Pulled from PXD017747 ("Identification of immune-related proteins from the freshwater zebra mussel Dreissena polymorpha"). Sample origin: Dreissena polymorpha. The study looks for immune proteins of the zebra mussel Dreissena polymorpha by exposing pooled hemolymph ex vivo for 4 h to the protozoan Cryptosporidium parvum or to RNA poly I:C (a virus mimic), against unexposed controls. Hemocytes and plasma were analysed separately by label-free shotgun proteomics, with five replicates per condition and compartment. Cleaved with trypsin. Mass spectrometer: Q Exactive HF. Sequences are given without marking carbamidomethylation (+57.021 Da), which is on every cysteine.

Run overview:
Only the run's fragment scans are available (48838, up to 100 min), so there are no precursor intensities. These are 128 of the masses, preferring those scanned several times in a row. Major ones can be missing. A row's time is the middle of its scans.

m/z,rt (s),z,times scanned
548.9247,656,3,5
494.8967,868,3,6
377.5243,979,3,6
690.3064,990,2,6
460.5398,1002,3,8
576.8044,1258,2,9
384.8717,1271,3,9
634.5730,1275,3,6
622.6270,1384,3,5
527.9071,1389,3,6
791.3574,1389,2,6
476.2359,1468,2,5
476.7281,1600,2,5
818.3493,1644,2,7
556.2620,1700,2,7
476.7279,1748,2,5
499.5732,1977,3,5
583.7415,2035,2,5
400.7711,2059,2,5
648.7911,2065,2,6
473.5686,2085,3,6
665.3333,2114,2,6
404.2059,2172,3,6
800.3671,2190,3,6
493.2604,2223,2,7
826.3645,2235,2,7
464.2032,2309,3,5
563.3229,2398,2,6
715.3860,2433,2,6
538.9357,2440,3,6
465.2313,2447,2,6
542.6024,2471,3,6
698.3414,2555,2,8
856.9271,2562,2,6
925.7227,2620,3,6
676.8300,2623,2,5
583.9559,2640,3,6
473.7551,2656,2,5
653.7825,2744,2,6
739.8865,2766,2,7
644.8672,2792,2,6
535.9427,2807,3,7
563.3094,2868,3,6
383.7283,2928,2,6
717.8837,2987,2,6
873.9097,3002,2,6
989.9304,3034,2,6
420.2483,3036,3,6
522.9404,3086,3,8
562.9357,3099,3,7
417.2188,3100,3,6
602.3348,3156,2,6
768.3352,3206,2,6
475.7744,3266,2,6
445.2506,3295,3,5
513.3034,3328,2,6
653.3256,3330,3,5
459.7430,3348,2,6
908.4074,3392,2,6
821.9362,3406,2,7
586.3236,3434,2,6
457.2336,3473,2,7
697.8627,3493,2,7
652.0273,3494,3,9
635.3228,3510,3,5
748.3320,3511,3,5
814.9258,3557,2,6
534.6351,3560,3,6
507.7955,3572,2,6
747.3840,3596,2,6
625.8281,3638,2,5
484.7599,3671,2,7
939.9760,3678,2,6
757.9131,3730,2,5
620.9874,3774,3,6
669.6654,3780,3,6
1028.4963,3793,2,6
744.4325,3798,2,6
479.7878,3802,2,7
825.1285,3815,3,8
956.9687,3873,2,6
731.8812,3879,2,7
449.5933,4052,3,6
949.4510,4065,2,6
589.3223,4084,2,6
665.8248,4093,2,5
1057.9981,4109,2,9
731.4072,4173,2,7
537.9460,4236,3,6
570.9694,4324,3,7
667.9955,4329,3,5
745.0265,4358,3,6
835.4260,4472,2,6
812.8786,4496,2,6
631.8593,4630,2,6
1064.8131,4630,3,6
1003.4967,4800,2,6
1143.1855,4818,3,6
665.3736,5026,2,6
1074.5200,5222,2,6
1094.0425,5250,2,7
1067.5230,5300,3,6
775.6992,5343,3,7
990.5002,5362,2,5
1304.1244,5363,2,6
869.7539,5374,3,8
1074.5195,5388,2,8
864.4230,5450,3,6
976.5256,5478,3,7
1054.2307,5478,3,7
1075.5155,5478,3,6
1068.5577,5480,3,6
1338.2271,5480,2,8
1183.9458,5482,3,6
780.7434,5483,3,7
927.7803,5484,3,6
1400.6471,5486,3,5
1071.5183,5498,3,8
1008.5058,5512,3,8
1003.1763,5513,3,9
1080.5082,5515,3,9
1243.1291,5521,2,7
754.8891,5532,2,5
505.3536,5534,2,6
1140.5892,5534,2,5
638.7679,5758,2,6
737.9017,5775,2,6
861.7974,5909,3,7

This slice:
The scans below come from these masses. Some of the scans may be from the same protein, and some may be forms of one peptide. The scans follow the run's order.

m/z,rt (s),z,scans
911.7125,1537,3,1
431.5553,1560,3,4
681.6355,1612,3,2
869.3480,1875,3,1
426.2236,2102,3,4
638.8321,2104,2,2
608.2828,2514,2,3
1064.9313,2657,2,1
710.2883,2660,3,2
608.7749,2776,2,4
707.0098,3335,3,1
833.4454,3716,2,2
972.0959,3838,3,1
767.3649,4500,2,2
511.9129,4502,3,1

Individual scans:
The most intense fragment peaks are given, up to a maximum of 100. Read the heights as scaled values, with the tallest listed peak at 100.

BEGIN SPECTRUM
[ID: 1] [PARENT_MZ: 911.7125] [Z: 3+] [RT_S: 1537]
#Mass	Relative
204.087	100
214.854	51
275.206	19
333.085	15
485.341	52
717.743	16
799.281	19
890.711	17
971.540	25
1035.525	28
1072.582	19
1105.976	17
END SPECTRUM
What each peak is: 275.206 = y2; 333.085 = b3; 485.341 = y4; 717.743 = b13++; 799.281 = b14++; 1035.525 = y9; 1072.582 = y10-CH4SO
Candidate: GDCKGGTCHCDEGYTGVSCM(ox)PLKK
Probability correct: 90%
Lower-ranked matches: -

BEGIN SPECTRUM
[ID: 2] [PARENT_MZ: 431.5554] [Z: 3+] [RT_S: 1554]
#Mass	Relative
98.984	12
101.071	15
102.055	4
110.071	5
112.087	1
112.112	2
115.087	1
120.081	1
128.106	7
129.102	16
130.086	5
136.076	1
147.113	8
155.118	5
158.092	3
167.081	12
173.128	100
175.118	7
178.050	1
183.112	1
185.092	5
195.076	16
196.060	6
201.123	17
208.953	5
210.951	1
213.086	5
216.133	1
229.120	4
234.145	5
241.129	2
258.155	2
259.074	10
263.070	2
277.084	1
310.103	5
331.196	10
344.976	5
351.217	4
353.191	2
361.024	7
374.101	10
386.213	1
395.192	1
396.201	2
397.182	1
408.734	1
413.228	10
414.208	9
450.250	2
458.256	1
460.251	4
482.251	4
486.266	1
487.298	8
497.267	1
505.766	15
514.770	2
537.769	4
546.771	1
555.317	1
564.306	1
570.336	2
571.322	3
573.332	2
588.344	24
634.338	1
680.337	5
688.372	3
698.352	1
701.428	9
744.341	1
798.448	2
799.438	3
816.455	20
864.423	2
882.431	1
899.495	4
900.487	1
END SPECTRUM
What each peak is: 102.055 = imm E; 112.087 = imm R-NH3; 129.102 = y1-H2O; 130.086 = y1-NH3; 147.113 = y1; 167.081 = PS-H2O internal; 173.128 = a2; 183.112 = b2-H2O; 185.092 = PS internal; 201.123 = b2; 216.133 = y2-H2O; 229.120 = VE internal; 234.145 = y2; 258.155 = TR internal; 259.074 = EM(ox)-H2O internal; 263.070 = M(ox)D internal; 277.084 = EM(ox) internal; 331.196 = y3; 351.217 = y6++; 408.734 = y7++; 450.250 = y8-CH4SO++; 482.251 = y8++; 486.266 = DLTR internal; 487.298 = y4; 514.770 = y9-CH4SO++; 537.769 = y9-H2O++; 546.771 = y9++; 570.336 = y5-H2O; 571.322 = y5-NH3; 588.344 = y5; 701.428 = y6; 798.448 = y7-H2O; 816.455 = y7; 899.495 = y8-CH4SO
Candidate: TVEM(ox)DLTRPSK
Probability correct: 99%
Lower-ranked matches: -

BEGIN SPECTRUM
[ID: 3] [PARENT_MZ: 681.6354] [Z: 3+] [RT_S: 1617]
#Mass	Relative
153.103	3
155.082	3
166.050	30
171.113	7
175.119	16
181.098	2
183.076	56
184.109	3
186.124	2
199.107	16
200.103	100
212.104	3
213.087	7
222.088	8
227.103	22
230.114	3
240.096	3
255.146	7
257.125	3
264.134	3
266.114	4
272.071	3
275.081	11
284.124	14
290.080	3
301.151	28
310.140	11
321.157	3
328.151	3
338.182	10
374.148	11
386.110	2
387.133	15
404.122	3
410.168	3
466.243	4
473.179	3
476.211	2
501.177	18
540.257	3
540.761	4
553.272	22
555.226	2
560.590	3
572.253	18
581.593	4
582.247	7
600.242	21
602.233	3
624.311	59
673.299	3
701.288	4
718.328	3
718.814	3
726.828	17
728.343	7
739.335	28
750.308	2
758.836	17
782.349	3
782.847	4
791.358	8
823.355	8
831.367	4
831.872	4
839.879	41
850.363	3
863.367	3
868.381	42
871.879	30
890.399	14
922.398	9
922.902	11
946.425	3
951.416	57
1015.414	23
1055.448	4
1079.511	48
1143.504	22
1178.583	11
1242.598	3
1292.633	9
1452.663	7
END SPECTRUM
What each peak is: 171.113 = TP-CO internal; 175.119 = y1; 181.098 = TP-H2O internal; 183.076 = b2-NH3; 199.107 = TP internal; 200.103 = b2; 212.104 = QT-H2O internal; 227.103 = PE internal; 230.114 = QT internal; 272.071 = EC-H2O internal; 275.081 = CN internal; 284.124 = b3-NH3; 290.080 = EC internal; 301.151 = b3; 310.140 = TPE-H2O internal; 321.157 = y2-NH3; 328.151 = TPE internal; 338.182 = y2; 374.148 = CNV internal; 386.110 = ECN-H2O internal; 387.133 = PEC internal; 404.122 = ECN internal; 466.243 = y3; 501.177 = PECN internal; 540.257 = y9-CH4SO++; 540.761 = y9-CH4SO++ isotope; 553.272 = y4; 572.253 = y9++; 600.242 = PECNV internal; 624.311 = y5; 701.288 = b12-H2O++; 726.828 = y12-CH4SO++; 728.343 = PECNVK internal; 739.335 = y6; 750.308 = y12-NH3++; 758.836 = y12++; 791.358 = y13-CH4SO++; 823.355 = y13++; 839.879 = y14-CH4SO++; 850.363 = y7-H2O; 863.367 = y14-NH3++; 868.381 = y7; 871.879 = y14++; 890.399 = y15-CH4SO++; 922.398 = y15++; 922.902 = y15++ isotope; 951.416 = y8-CH4SO; 1015.414 = y8; 1079.511 = y9-CH4SO; 1143.504 = y9; 1178.583 = y10-CH4SO; 1242.598 = y10; 1452.663 = y12-CH4SO
Candidate: AQTPECNVKM(ox)EDASQYR
Probability correct: 99%
Lower-ranked matches: -

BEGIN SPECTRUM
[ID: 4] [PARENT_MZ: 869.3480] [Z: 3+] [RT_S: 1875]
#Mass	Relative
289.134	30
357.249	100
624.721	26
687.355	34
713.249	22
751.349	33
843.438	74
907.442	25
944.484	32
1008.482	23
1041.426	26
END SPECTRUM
What each peak is: 289.134 = CK internal; 357.249 = y3; 624.721 = b11++; 687.355 = y6-CH4SO; 751.349 = y6; 843.438 = y8-CH4SO; 907.442 = y8; 944.484 = y9-CH4SO; 1008.482 = y9
Candidate: GDCKGGTCHCDEGYTGVSCM(ox)PLK as its M+1 isotope
Probability correct: 60%
Lower-ranked matches: none of these, probability 40%

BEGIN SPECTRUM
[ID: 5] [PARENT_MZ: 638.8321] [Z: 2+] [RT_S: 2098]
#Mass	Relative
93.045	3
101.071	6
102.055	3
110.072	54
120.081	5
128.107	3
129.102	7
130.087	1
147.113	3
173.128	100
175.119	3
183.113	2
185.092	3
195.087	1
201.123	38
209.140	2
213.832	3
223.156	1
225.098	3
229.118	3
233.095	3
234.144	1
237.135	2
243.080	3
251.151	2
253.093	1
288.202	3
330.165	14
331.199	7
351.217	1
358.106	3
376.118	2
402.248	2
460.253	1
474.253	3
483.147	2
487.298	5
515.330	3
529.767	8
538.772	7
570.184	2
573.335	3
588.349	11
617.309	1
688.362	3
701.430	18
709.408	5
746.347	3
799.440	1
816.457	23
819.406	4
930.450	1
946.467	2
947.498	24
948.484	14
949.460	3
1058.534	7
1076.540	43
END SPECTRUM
Against scan 2, the neutral mass is about 15.99 Da lighter. Recurring here: scan 2's y1, y2, y3, y4, y5, y6, y6++ and y7. Shifted by that mass, divided by the ion's charge: that scan's y8++ to 474.253, y9++ to 538.772.
What each peak is: 102.055 = imm E; 129.102 = y1-H2O; 130.087 = y1-NH3; 147.113 = y1; 173.128 = a2; 183.113 = b2-H2O; 185.092 = PS internal; 201.123 = b2; 229.118 = VE internal; 234.144 = y2; 330.165 = b3; 331.199 = y3; 351.217 = y6++; 358.106 = EMD-H2O internal; 376.118 = EMD internal; 474.253 = y8++; 487.298 = y4; 529.767 = y9-H2O++; 538.772 = y9++; 588.349 = y5; 701.430 = y6; 816.457 = y7; 946.467 = b8; 947.498 = y8; 1058.534 = y9-H2O; 1076.540 = y9
Candidate: TVEMDLTRPSK
Probability correct: 99%
Lower-ranked matches: -

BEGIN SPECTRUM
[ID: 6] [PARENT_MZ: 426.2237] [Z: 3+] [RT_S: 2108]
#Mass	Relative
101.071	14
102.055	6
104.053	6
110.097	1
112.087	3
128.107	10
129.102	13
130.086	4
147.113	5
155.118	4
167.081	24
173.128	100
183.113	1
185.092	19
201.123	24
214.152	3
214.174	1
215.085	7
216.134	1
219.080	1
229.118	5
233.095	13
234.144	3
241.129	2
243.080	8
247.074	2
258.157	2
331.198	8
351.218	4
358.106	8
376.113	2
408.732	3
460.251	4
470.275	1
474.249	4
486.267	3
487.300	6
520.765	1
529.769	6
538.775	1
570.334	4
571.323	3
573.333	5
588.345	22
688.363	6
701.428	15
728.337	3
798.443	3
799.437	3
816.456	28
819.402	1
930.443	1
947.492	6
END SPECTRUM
The same neutral mass as scan 5, at another charge and at about the same time. Shared peaks include scan 5's y4, y5, y6, y6++, y7, y8, y8++ and y9++.
What each peak is: 102.055 = imm E; 104.053 = imm M; 112.087 = imm R-NH3; 129.102 = y1-H2O; 130.086 = y1-NH3; 147.113 = y1; 167.081 = PS-H2O internal; 173.128 = a2; 183.113 = b2-H2O; 185.092 = PS internal; 201.123 = b2; 216.134 = y2-H2O; 219.080 = MD-CO internal; 229.118 = VE internal; 234.144 = y2; 247.074 = MD internal; 258.157 = TR internal; 331.198 = y3; 351.218 = y6++; 408.732 = y7++; 470.275 = y4-NH3; 474.249 = y8++; 486.267 = DLTR internal; 487.300 = y4; 529.769 = y9-H2O++; 538.775 = y9++; 570.334 = y5-H2O; 571.323 = y5-NH3; 588.345 = y5; 701.428 = y6; 798.443 = y7-H2O; 799.437 = y7-NH3; 816.456 = y7; 947.492 = y8
Candidate: TVEMDLTRPSK
Probability correct: 99%
Lower-ranked matches: -

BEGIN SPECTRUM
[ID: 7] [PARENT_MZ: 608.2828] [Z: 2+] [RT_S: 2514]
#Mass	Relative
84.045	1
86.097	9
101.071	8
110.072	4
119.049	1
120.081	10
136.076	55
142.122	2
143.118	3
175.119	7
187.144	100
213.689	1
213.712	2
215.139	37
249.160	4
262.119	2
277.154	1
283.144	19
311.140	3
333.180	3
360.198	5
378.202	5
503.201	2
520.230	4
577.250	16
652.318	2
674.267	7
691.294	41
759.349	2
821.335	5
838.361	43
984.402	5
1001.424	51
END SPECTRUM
What each peak is: 84.045 = imm Q-NH3; 86.097 = imm L/I; 101.071 = imm Q; 120.081 = imm F; 136.076 = imm Y; 175.119 = y1; 187.144 = a2; 215.139 = b2; 249.160 = LY-CO internal; 262.119 = FN internal; 277.154 = LY internal; 283.144 = YF-CO internal; 311.140 = YF internal; 360.198 = y3; 378.202 = b3; 503.201 = y4-NH3; 520.230 = y4; 577.250 = y5; 674.267 = y6-NH3; 691.294 = y6; 821.335 = y7-NH3; 838.361 = y7; 984.402 = y8-NH3; 1001.424 = y8
Candidate: TLYFNGCGQR
Probability correct: 99%
Lower-ranked matches: -

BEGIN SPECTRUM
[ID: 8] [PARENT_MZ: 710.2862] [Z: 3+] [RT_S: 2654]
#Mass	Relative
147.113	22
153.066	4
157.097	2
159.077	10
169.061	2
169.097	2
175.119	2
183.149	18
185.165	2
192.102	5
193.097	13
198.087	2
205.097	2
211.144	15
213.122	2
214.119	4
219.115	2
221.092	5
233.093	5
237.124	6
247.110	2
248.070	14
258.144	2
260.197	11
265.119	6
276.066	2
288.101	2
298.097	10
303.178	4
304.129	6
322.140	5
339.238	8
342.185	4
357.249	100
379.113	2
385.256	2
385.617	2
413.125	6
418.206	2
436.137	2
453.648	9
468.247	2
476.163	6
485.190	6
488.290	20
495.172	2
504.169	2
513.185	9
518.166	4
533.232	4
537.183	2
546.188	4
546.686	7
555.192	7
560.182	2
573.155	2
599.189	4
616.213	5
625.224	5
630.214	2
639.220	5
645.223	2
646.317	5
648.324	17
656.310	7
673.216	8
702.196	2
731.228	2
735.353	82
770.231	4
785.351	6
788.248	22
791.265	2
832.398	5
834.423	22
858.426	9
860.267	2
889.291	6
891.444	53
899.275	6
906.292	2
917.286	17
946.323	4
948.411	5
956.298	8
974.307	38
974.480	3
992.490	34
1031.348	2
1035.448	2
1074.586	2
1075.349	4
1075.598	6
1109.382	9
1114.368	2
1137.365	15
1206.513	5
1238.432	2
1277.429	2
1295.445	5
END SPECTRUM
What each peak is: 147.113 = y1; 157.097 = GV internal; 159.077 = GT internal; 183.149 = PL-CO internal; 193.097 = GY-CO internal; 198.087 = b3-H2O; 211.144 = PL internal; 221.092 = GY internal; 237.124 = YT-CO internal; 247.110 = YT-H2O internal; 248.070 = SC internal; 258.144 = TGV internal; 260.197 = y2; 265.119 = YT internal; 276.066 = CD internal; 298.097 = CH internal; 304.129 = GYT-H2O internal; 322.140 = GYT internal; 339.238 = y3-H2O; 342.185 = MPL internal; 357.249 = y3; 379.113 = SCM internal; 385.617 = b7-H2O++; 413.125 = HCD internal; 476.163 = SCMP internal; 485.190 = a5; 488.290 = y4; 495.172 = b5-H2O; 513.185 = b5; 560.182 = b10-H2O++; 573.155 = CHCD internal; 639.220 = b12-H2O++; 645.223 = a6; 648.324 = y5; 673.216 = b6; 735.353 = y6; 770.231 = b7-H2O; 788.248 = b7; 834.423 = y7; 889.291 = a8; 891.444 = y8; 899.275 = b8-H2O; 917.286 = b8; 956.298 = b9-H2O; 974.307 = b9; 974.480 = y9-H2O; 992.490 = y9; 1109.382 = a10; 1137.365 = b10; 1238.432 = b11; 1277.429 = b12-H2O; 1295.445 = b12
Candidate: GGTCHCDEGYTGVSCMPLK
Probability correct: 90%
Lower-ranked matches: -
Looks chimeric with: VNGNSYEGMSSFK, charge 2, m/z 710.31; its peaks: 214.119 = b2; 468.247 = y4; 656.310 = y6; 785.351 = y7; 948.411 = y8; 1035.448 = y9; 1206.513 = y11

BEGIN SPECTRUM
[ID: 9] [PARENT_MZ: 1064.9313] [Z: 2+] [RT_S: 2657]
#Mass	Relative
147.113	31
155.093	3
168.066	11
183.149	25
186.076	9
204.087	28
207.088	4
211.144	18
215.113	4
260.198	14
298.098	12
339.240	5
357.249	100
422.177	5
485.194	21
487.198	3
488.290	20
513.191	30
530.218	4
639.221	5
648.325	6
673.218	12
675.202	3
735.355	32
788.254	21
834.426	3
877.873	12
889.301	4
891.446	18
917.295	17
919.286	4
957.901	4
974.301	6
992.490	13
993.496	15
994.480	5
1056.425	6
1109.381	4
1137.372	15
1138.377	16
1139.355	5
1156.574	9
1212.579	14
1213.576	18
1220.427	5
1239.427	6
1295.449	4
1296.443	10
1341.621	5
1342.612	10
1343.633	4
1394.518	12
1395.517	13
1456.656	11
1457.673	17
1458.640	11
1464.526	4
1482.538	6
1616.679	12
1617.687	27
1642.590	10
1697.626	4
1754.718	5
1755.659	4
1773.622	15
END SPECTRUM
The same neutral mass as scan 8, at another charge and at about the same time. The peaks in common include scan 8's y2, y3, y4, y5, y6, y7, y8 and y9.
What each peak is: 147.113 = y1; 183.149 = PL-CO internal; 211.144 = PL internal; 260.198 = y2; 298.098 = CH internal; 339.240 = y3-H2O; 357.249 = y3; 485.194 = a5; 488.290 = y4; 513.191 = b5; 639.221 = b12-H2O++; 648.325 = y5; 673.218 = b6; 735.355 = y6; 788.254 = b7; 834.426 = y7; 889.301 = a8; 891.446 = y8; 917.295 = b8; 974.301 = b9; 992.490 = y9; 993.496 = y9 isotope; 1056.425 = p-NH3++; 1109.381 = a10; 1137.372 = b10; 1138.377 = b10 isotope; 1212.579 = y11; 1213.576 = y11 isotope; 1220.427 = b11-H2O; 1295.449 = b12; 1341.621 = y12; 1394.518 = b13; 1395.517 = b13 isotope; 1456.656 = y13; 1616.679 = y14
Candidate: GGTCHCDEGYTGVSCMPLK
Probability correct: 99%
Lower-ranked matches: -

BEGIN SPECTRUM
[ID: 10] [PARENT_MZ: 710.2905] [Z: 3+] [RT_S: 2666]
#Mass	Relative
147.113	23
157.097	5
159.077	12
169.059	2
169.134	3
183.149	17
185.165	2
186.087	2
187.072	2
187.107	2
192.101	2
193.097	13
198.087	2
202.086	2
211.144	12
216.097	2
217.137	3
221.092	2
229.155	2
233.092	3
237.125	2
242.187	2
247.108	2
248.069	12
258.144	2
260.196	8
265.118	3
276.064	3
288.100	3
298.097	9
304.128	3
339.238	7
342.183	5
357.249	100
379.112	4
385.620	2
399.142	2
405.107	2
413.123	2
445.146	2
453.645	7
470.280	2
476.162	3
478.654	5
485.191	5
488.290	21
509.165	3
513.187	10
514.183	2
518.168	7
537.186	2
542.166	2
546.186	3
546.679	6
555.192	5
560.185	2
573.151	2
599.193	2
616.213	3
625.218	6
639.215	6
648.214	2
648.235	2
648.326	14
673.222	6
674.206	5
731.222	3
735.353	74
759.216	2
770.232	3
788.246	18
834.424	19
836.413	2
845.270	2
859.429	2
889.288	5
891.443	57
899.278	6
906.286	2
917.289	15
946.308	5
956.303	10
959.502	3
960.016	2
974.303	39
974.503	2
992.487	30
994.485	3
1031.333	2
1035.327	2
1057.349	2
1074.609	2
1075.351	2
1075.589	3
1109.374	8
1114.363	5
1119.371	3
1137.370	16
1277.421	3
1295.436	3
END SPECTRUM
The same neutral mass as scan 9, in a different charge state and at about the same time. The peaks in common include scan 9's y2, y3, y4, y5, y6, y7, y8 and y9.
What each peak is: 147.113 = y1; 157.097 = GV internal; 159.077 = GT internal; 169.059 = EG-H2O internal; 183.149 = PL-CO internal; 187.072 = EG internal; 187.107 = VS internal; 193.097 = GY-CO internal; 198.087 = b3-H2O; 211.144 = PL internal; 216.097 = b3; 221.092 = GY internal; 237.125 = YT-CO internal; 242.187 = y2-H2O; 247.108 = YT-H2O internal; 248.069 = SC internal; 258.144 = TGV internal; 260.196 = y2; 265.118 = YT internal; 276.064 = CD internal; 298.097 = CH internal; 339.238 = y3-H2O; 342.183 = MPL internal; 357.249 = y3; 379.112 = SCM internal; 385.620 = b7-H2O++; 399.142 = TCH internal; 405.107 = CDE internal; 413.123 = HCD internal; 470.280 = y4-H2O; 476.162 = SCMP internal; 478.654 = b9-H2O++; 485.191 = a5; 488.290 = y4; 513.187 = b5; 542.166 = HCDE internal; 560.185 = b10-H2O++; 573.151 = CHCD internal; 639.215 = b12-H2O++; 648.214 = b12++; 648.326 = y5; 673.222 = b6; 735.353 = y6; 770.232 = b7-H2O; 788.246 = b7; 834.424 = y7; 889.288 = a8; 891.443 = y8; 899.278 = b8-H2O; 917.289 = b8; 946.308 = a9; 956.303 = b9-H2O; 974.303 = b9; 992.487 = y9; 1109.374 = a10; 1119.371 = b10-H2O; 1137.370 = b10; 1277.421 = b12-H2O; 1295.436 = b12
Candidate: GGTCHCDEGYTGVSCMPLK
Probability correct: 99%
Lower-ranked matches: -

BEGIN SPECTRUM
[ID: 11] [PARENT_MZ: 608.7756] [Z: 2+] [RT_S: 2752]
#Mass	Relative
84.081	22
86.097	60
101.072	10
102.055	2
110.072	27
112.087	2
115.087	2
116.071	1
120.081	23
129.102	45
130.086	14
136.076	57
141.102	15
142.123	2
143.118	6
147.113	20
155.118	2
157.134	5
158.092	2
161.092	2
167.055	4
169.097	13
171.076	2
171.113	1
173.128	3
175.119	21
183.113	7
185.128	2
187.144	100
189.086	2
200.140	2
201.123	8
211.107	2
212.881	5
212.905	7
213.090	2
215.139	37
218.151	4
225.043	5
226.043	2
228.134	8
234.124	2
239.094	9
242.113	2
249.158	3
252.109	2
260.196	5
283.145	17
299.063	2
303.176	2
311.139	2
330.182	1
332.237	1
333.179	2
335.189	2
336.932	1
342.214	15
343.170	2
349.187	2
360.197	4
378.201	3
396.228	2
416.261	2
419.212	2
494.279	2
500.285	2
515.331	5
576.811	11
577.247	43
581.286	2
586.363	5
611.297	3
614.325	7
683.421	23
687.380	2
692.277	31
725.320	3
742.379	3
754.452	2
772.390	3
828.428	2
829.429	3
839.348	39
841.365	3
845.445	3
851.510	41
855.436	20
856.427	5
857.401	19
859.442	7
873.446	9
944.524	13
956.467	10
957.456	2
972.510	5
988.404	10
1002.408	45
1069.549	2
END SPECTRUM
Against scan 7, this peptide measures about 0.99 Da heavier. Shared peaks include scan 7's b2, b3, y1, y3 and y5. Moved by the same mass: that scan's y6 to 692.277, y7 to 839.348, y8 to 1002.408.
What each peak is: 86.097 = imm L/I; 101.072 = imm Q; 112.087 = imm R-NH3; 120.081 = imm F; 136.076 = imm Y; 158.092 = y1-NH3; 175.119 = y1; 187.144 = a2; 215.139 = b2; 283.145 = YF-CO internal; 303.176 = y2; 311.139 = YF internal; 343.170 = y3-NH3; 360.197 = y3; 378.201 = b3; 577.247 = y5; 692.277 = y6; 839.348 = y7; 1002.408 = y8
Candidate: TLYFN(deam)GCGQR
Probability correct: 99%
Lower-ranked matches: -

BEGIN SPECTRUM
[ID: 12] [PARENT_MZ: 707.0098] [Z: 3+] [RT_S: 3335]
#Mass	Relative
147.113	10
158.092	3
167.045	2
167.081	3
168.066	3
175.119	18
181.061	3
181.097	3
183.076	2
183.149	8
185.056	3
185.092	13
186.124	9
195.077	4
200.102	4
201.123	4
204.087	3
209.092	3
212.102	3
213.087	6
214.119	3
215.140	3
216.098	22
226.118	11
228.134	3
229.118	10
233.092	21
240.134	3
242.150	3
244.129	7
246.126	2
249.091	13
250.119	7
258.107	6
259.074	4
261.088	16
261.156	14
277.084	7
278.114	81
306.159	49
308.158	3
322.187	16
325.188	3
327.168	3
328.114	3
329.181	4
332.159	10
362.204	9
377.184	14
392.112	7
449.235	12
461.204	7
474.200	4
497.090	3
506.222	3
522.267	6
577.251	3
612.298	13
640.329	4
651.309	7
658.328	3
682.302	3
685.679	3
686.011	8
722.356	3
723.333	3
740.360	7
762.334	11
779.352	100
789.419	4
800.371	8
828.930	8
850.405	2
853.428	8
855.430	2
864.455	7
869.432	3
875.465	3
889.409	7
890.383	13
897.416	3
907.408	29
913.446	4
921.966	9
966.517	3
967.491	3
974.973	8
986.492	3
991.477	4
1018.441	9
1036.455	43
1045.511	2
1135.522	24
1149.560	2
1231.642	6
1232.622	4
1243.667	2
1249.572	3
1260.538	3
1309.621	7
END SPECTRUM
What each peak is: 147.113 = y1; 213.087 = b2-CH4SO; 244.129 = y2-NH3; 249.091 = a2; 259.074 = b2-H2O; 261.156 = y2; 277.084 = b2; 328.114 = b3-CH4SO; 362.204 = y3; 392.112 = b3; 449.235 = y4; 577.251 = b10++; 612.298 = y5; 685.679 = p-CH4SO+++; 722.356 = y6-H2O; 723.333 = y6-NH3; 740.360 = y6; 828.930 = y14++; 853.428 = y7; 864.455 = y15++; 913.446 = y16-NH3++; 921.966 = y16++; 966.517 = y8; 986.492 = y17++; 1249.572 = b11-NH3
Candidate: M(ox)EDASQYRGVLLQYSTNK
Probability correct: 99%
Lower-ranked matches: -

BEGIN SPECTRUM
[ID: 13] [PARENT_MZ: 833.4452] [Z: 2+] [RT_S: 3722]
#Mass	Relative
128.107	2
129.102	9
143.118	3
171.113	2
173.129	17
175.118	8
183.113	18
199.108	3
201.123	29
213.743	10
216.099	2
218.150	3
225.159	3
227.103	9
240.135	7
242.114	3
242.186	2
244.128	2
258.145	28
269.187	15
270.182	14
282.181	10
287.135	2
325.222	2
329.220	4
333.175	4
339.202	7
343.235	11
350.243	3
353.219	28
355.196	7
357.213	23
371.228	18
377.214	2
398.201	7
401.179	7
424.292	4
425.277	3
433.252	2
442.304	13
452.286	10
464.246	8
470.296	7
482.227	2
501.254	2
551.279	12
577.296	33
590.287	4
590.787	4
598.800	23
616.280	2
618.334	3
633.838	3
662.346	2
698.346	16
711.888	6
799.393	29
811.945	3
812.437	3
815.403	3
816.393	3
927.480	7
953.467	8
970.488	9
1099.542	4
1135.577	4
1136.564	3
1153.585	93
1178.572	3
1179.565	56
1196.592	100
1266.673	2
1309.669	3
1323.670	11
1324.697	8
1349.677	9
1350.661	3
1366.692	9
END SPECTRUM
What each peak is: 143.118 = GL-CO internal; 171.113 = GL internal; 173.129 = a2; 175.118 = y1; 183.113 = b2-H2O; 199.108 = PE-CO internal; 201.123 = b2; 227.103 = PE internal; 240.135 = TVG-H2O internal; 258.145 = TVG internal; 270.182 = VGL internal; 282.181 = b3-H2O; 329.220 = a4; 339.202 = b4-H2O; 357.213 = b4; 371.228 = TVGL internal; 377.214 = y3; 398.201 = PEK(carb) internal; 442.304 = a5; 452.286 = b5-H2O; 464.246 = y4; 470.296 = b5; 551.279 = y5; 590.287 = y10-NH3++; 590.787 = y10-NH3++ isotope; 598.800 = y10++; 698.346 = y6; 799.393 = y7; 953.467 = y8-NH3; 970.488 = y8; 1099.542 = y9; 1178.572 = y10-H2O; 1179.565 = y10-NH3; 1196.592 = y10; 1309.669 = y11; 1349.677 = y12-NH3; 1366.692 = y12
Candidate: VTVGLPEK(carb)TFSSTTR
Probability correct: 90%
Lower-ranked matches: -

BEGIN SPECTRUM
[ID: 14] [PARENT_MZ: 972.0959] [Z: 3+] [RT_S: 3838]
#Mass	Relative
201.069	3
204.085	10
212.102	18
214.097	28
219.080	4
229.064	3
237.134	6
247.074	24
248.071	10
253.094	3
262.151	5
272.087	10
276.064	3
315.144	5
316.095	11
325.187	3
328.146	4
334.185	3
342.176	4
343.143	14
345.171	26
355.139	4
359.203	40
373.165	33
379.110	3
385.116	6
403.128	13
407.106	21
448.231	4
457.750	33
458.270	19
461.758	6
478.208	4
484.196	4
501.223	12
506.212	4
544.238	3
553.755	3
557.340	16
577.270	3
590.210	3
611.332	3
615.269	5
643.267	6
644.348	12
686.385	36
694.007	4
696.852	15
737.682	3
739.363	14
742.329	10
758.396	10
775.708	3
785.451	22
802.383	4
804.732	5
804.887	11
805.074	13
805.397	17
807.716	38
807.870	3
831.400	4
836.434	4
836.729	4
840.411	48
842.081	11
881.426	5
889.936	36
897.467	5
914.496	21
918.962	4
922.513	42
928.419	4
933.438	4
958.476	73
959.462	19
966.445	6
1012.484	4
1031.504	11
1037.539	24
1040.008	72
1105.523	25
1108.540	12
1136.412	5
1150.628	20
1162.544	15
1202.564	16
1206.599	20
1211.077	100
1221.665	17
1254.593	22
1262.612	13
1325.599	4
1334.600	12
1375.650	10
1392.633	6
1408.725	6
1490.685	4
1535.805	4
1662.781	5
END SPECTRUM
What each peak is: 212.102 = PN internal; 219.080 = a2; 229.064 = b2-H2O; 237.134 = HV internal; 247.074 = b2; 248.071 = CS internal; 262.151 = y2; 276.064 = DC internal; 343.143 = PNM internal; 379.110 = a3; 407.106 = b3; 448.231 = y3; 457.750 = y7++; 643.267 = PNMYH internal; 644.348 = y5; 696.852 = y11++; 758.396 = y6; 804.887 = y13++; 831.400 = y14-H2O++; 836.729 = y21+++; 840.411 = y14++; 881.426 = y15-NH3++; 889.936 = y15++; 897.467 = y7-NH3; 914.496 = y7; 928.419 = y23+++; 958.476 = y16++; 1012.484 = y8-NH3; 1031.504 = y17-NH3++; 1040.008 = y17++; 1105.523 = y18++; 1136.412 = b9; 1162.544 = y19++; 1202.564 = y20-NH3++; 1211.077 = y20++; 1254.593 = y21++; 1325.599 = y22-H2O++; 1334.600 = y22++; 1662.781 = y14-NH3
Candidate: MDCSPNMYHVASEYTVDRNPVWSR
Probability correct: 99%
Lower-ranked matches: -
Looks chimeric with: WWQPVHGGEGKDQWALDHVEVVPSR, charge 3, m/z 971.48; its peaks: 359.203 = y3; 373.165 = b2; 458.270 = y4; 501.223 = b3; 557.340 = y5; 686.385 = y6; 785.451 = y7; 922.513 = y8; 1037.539 = y9; 1150.628 = y10; 1221.665 = y11; 1262.612 = b11; 1535.805 = y13

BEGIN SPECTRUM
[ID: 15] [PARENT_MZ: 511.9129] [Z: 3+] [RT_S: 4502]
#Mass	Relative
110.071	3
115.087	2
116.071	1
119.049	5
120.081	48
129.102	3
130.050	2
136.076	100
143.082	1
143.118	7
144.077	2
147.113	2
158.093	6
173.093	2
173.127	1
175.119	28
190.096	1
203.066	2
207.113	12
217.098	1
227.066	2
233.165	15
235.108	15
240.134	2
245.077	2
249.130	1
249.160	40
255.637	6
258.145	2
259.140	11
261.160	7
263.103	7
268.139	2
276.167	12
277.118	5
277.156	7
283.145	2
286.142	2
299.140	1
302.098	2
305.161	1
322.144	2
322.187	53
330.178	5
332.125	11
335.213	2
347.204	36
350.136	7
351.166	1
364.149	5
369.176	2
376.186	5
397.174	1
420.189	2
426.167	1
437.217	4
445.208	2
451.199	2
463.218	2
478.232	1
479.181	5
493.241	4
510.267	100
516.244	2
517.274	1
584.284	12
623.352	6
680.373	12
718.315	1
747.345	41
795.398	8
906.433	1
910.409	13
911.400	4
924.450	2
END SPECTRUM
What each peak is: 120.081 = imm F; 136.076 = imm Y; 158.093 = y1-NH3; 173.093 = AT internal; 175.119 = y1; 203.066 = DS internal; 207.113 = SF-CO internal; 217.098 = SF-H2O internal; 227.066 = ED-H2O internal; 233.165 = a2; 235.108 = SF internal; 245.077 = ED internal; 249.160 = IY-CO internal; 255.637 = y4++; 259.140 = y2-NH3; 261.160 = b2; 263.103 = FD internal; 276.167 = y2; 277.118 = FE internal; 277.156 = IY internal; 286.142 = DGI internal; 302.098 = EDG internal; 330.178 = y3-NH3; 332.125 = FDS-H2O internal; 347.204 = y3; 350.136 = FDS internal; 364.149 = SFE internal; 376.186 = b3; 445.208 = b4-H2O; 463.218 = b4; 493.241 = y4-NH3; 510.267 = y4; 623.352 = y5; 680.373 = y6; 795.398 = y7; 906.433 = y8-H2O; 924.450 = y8
Candidate: IFDSFEDGIYATR
Probability correct: 99%
Lower-ranked matches: -

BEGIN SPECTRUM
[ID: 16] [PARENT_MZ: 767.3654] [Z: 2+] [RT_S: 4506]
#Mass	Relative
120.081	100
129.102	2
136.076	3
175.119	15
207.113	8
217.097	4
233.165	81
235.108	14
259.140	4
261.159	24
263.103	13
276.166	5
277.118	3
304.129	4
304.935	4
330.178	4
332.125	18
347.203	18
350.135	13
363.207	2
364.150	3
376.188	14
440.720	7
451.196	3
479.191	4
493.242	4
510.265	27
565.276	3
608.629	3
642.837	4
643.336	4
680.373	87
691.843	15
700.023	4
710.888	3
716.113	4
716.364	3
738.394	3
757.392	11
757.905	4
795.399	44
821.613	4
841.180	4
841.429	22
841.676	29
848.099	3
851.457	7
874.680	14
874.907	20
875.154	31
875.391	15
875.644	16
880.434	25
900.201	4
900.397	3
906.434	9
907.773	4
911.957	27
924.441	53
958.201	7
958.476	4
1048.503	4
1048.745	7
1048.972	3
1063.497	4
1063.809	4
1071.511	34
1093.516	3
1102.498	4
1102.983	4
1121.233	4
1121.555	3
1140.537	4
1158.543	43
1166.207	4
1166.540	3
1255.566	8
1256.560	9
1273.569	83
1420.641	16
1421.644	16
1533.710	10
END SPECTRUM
The same neutral mass as scan 15, at another charge and at about the same time. Recurring here: that scan's b3, y1, y2, y3, y4, y6, y7 and y8.
What each peak is: 120.081 = imm F; 136.076 = imm Y; 175.119 = y1; 207.113 = SF-CO internal; 217.097 = SF-H2O internal; 233.165 = a2; 235.108 = SF internal; 259.140 = y2-NH3; 261.159 = b2; 263.103 = FD internal; 276.166 = y2; 277.118 = FE internal; 330.178 = y3-NH3; 332.125 = FDS-H2O internal; 347.203 = y3; 350.135 = FDS internal; 364.150 = SFE internal; 376.188 = b3; 493.242 = y4-NH3; 510.265 = y4; 680.373 = y6; 795.399 = y7; 906.434 = y8-H2O; 924.441 = y8; 1071.511 = y9; 1140.537 = y10-H2O; 1158.543 = y10; 1255.566 = y11-H2O; 1256.560 = y11-H2O isotope; 1273.569 = y11; 1420.641 = y12; 1421.644 = y12 isotope
Candidate: IFDSFEDGIYATR
Probability correct: 99%
Lower-ranked matches: -

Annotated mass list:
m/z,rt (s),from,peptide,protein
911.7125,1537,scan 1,GDCKGGTCHCDEGYTGVSCM(ox)PLKK,Reelin (A0A9D4FR46)
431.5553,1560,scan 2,TVEM(ox)DLTRPSK,Reelin (A0A9D4FR46)
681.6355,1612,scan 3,AQTPECNVKM(ox)EDASQYR,Reelin (A0A9D4FR46)
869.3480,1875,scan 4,GDCKGGTCHCDEGYTGVSCM(ox)PLK as its M+1 isotope (uncertain),"Reelin (A0A9D4FR46), if the peptide is right"
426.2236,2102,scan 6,TVEMDLTRPSK,Reelin (A0A9D4FR46)
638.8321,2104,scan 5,TVEMDLTRPSK,Reelin (A0A9D4FR46)
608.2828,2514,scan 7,TLYFNGCGQR,Reelin (A0A9D4FR46)
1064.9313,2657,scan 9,GGTCHCDEGYTGVSCMPLK,Reelin (A0A9D4FR46)
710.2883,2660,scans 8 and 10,GGTCHCDEGYTGVSCMPLK,Reelin (A0A9D4FR46)
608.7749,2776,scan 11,TLYFN(deam)GCGQR,Reelin (A0A9D4FR46)
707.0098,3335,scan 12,M(ox)EDASQYRGVLLQYSTNK,Reelin (A0A9D4FR46)
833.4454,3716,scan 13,VTVGLPEK(carb)TFSSTTR,Reelin (A0A9D4FR46)
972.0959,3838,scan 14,MDCSPNMYHVASEYTVDRNPVWSR,Reelin (A0A9D4FR46)
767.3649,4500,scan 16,IFDSFEDGIYATR,Reelin (A0A9D4FR46)
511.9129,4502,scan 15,IFDSFEDGIYATR,Reelin (A0A9D4FR46)

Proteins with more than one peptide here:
- Scans 1, 2, 3, 5, 6, 7, 8, 9, 10, 11, 12, 13, 14, 15 and 16: 9 peptides of Reelin (DPMN_131701, A0A9D4FR46). These scans cover residues 1998-2036, 2070-2093, 2098-2110, 2134-2143, 2147-2157 and 2168-2194 of its 2271 residues. Scan 4 may belong here too.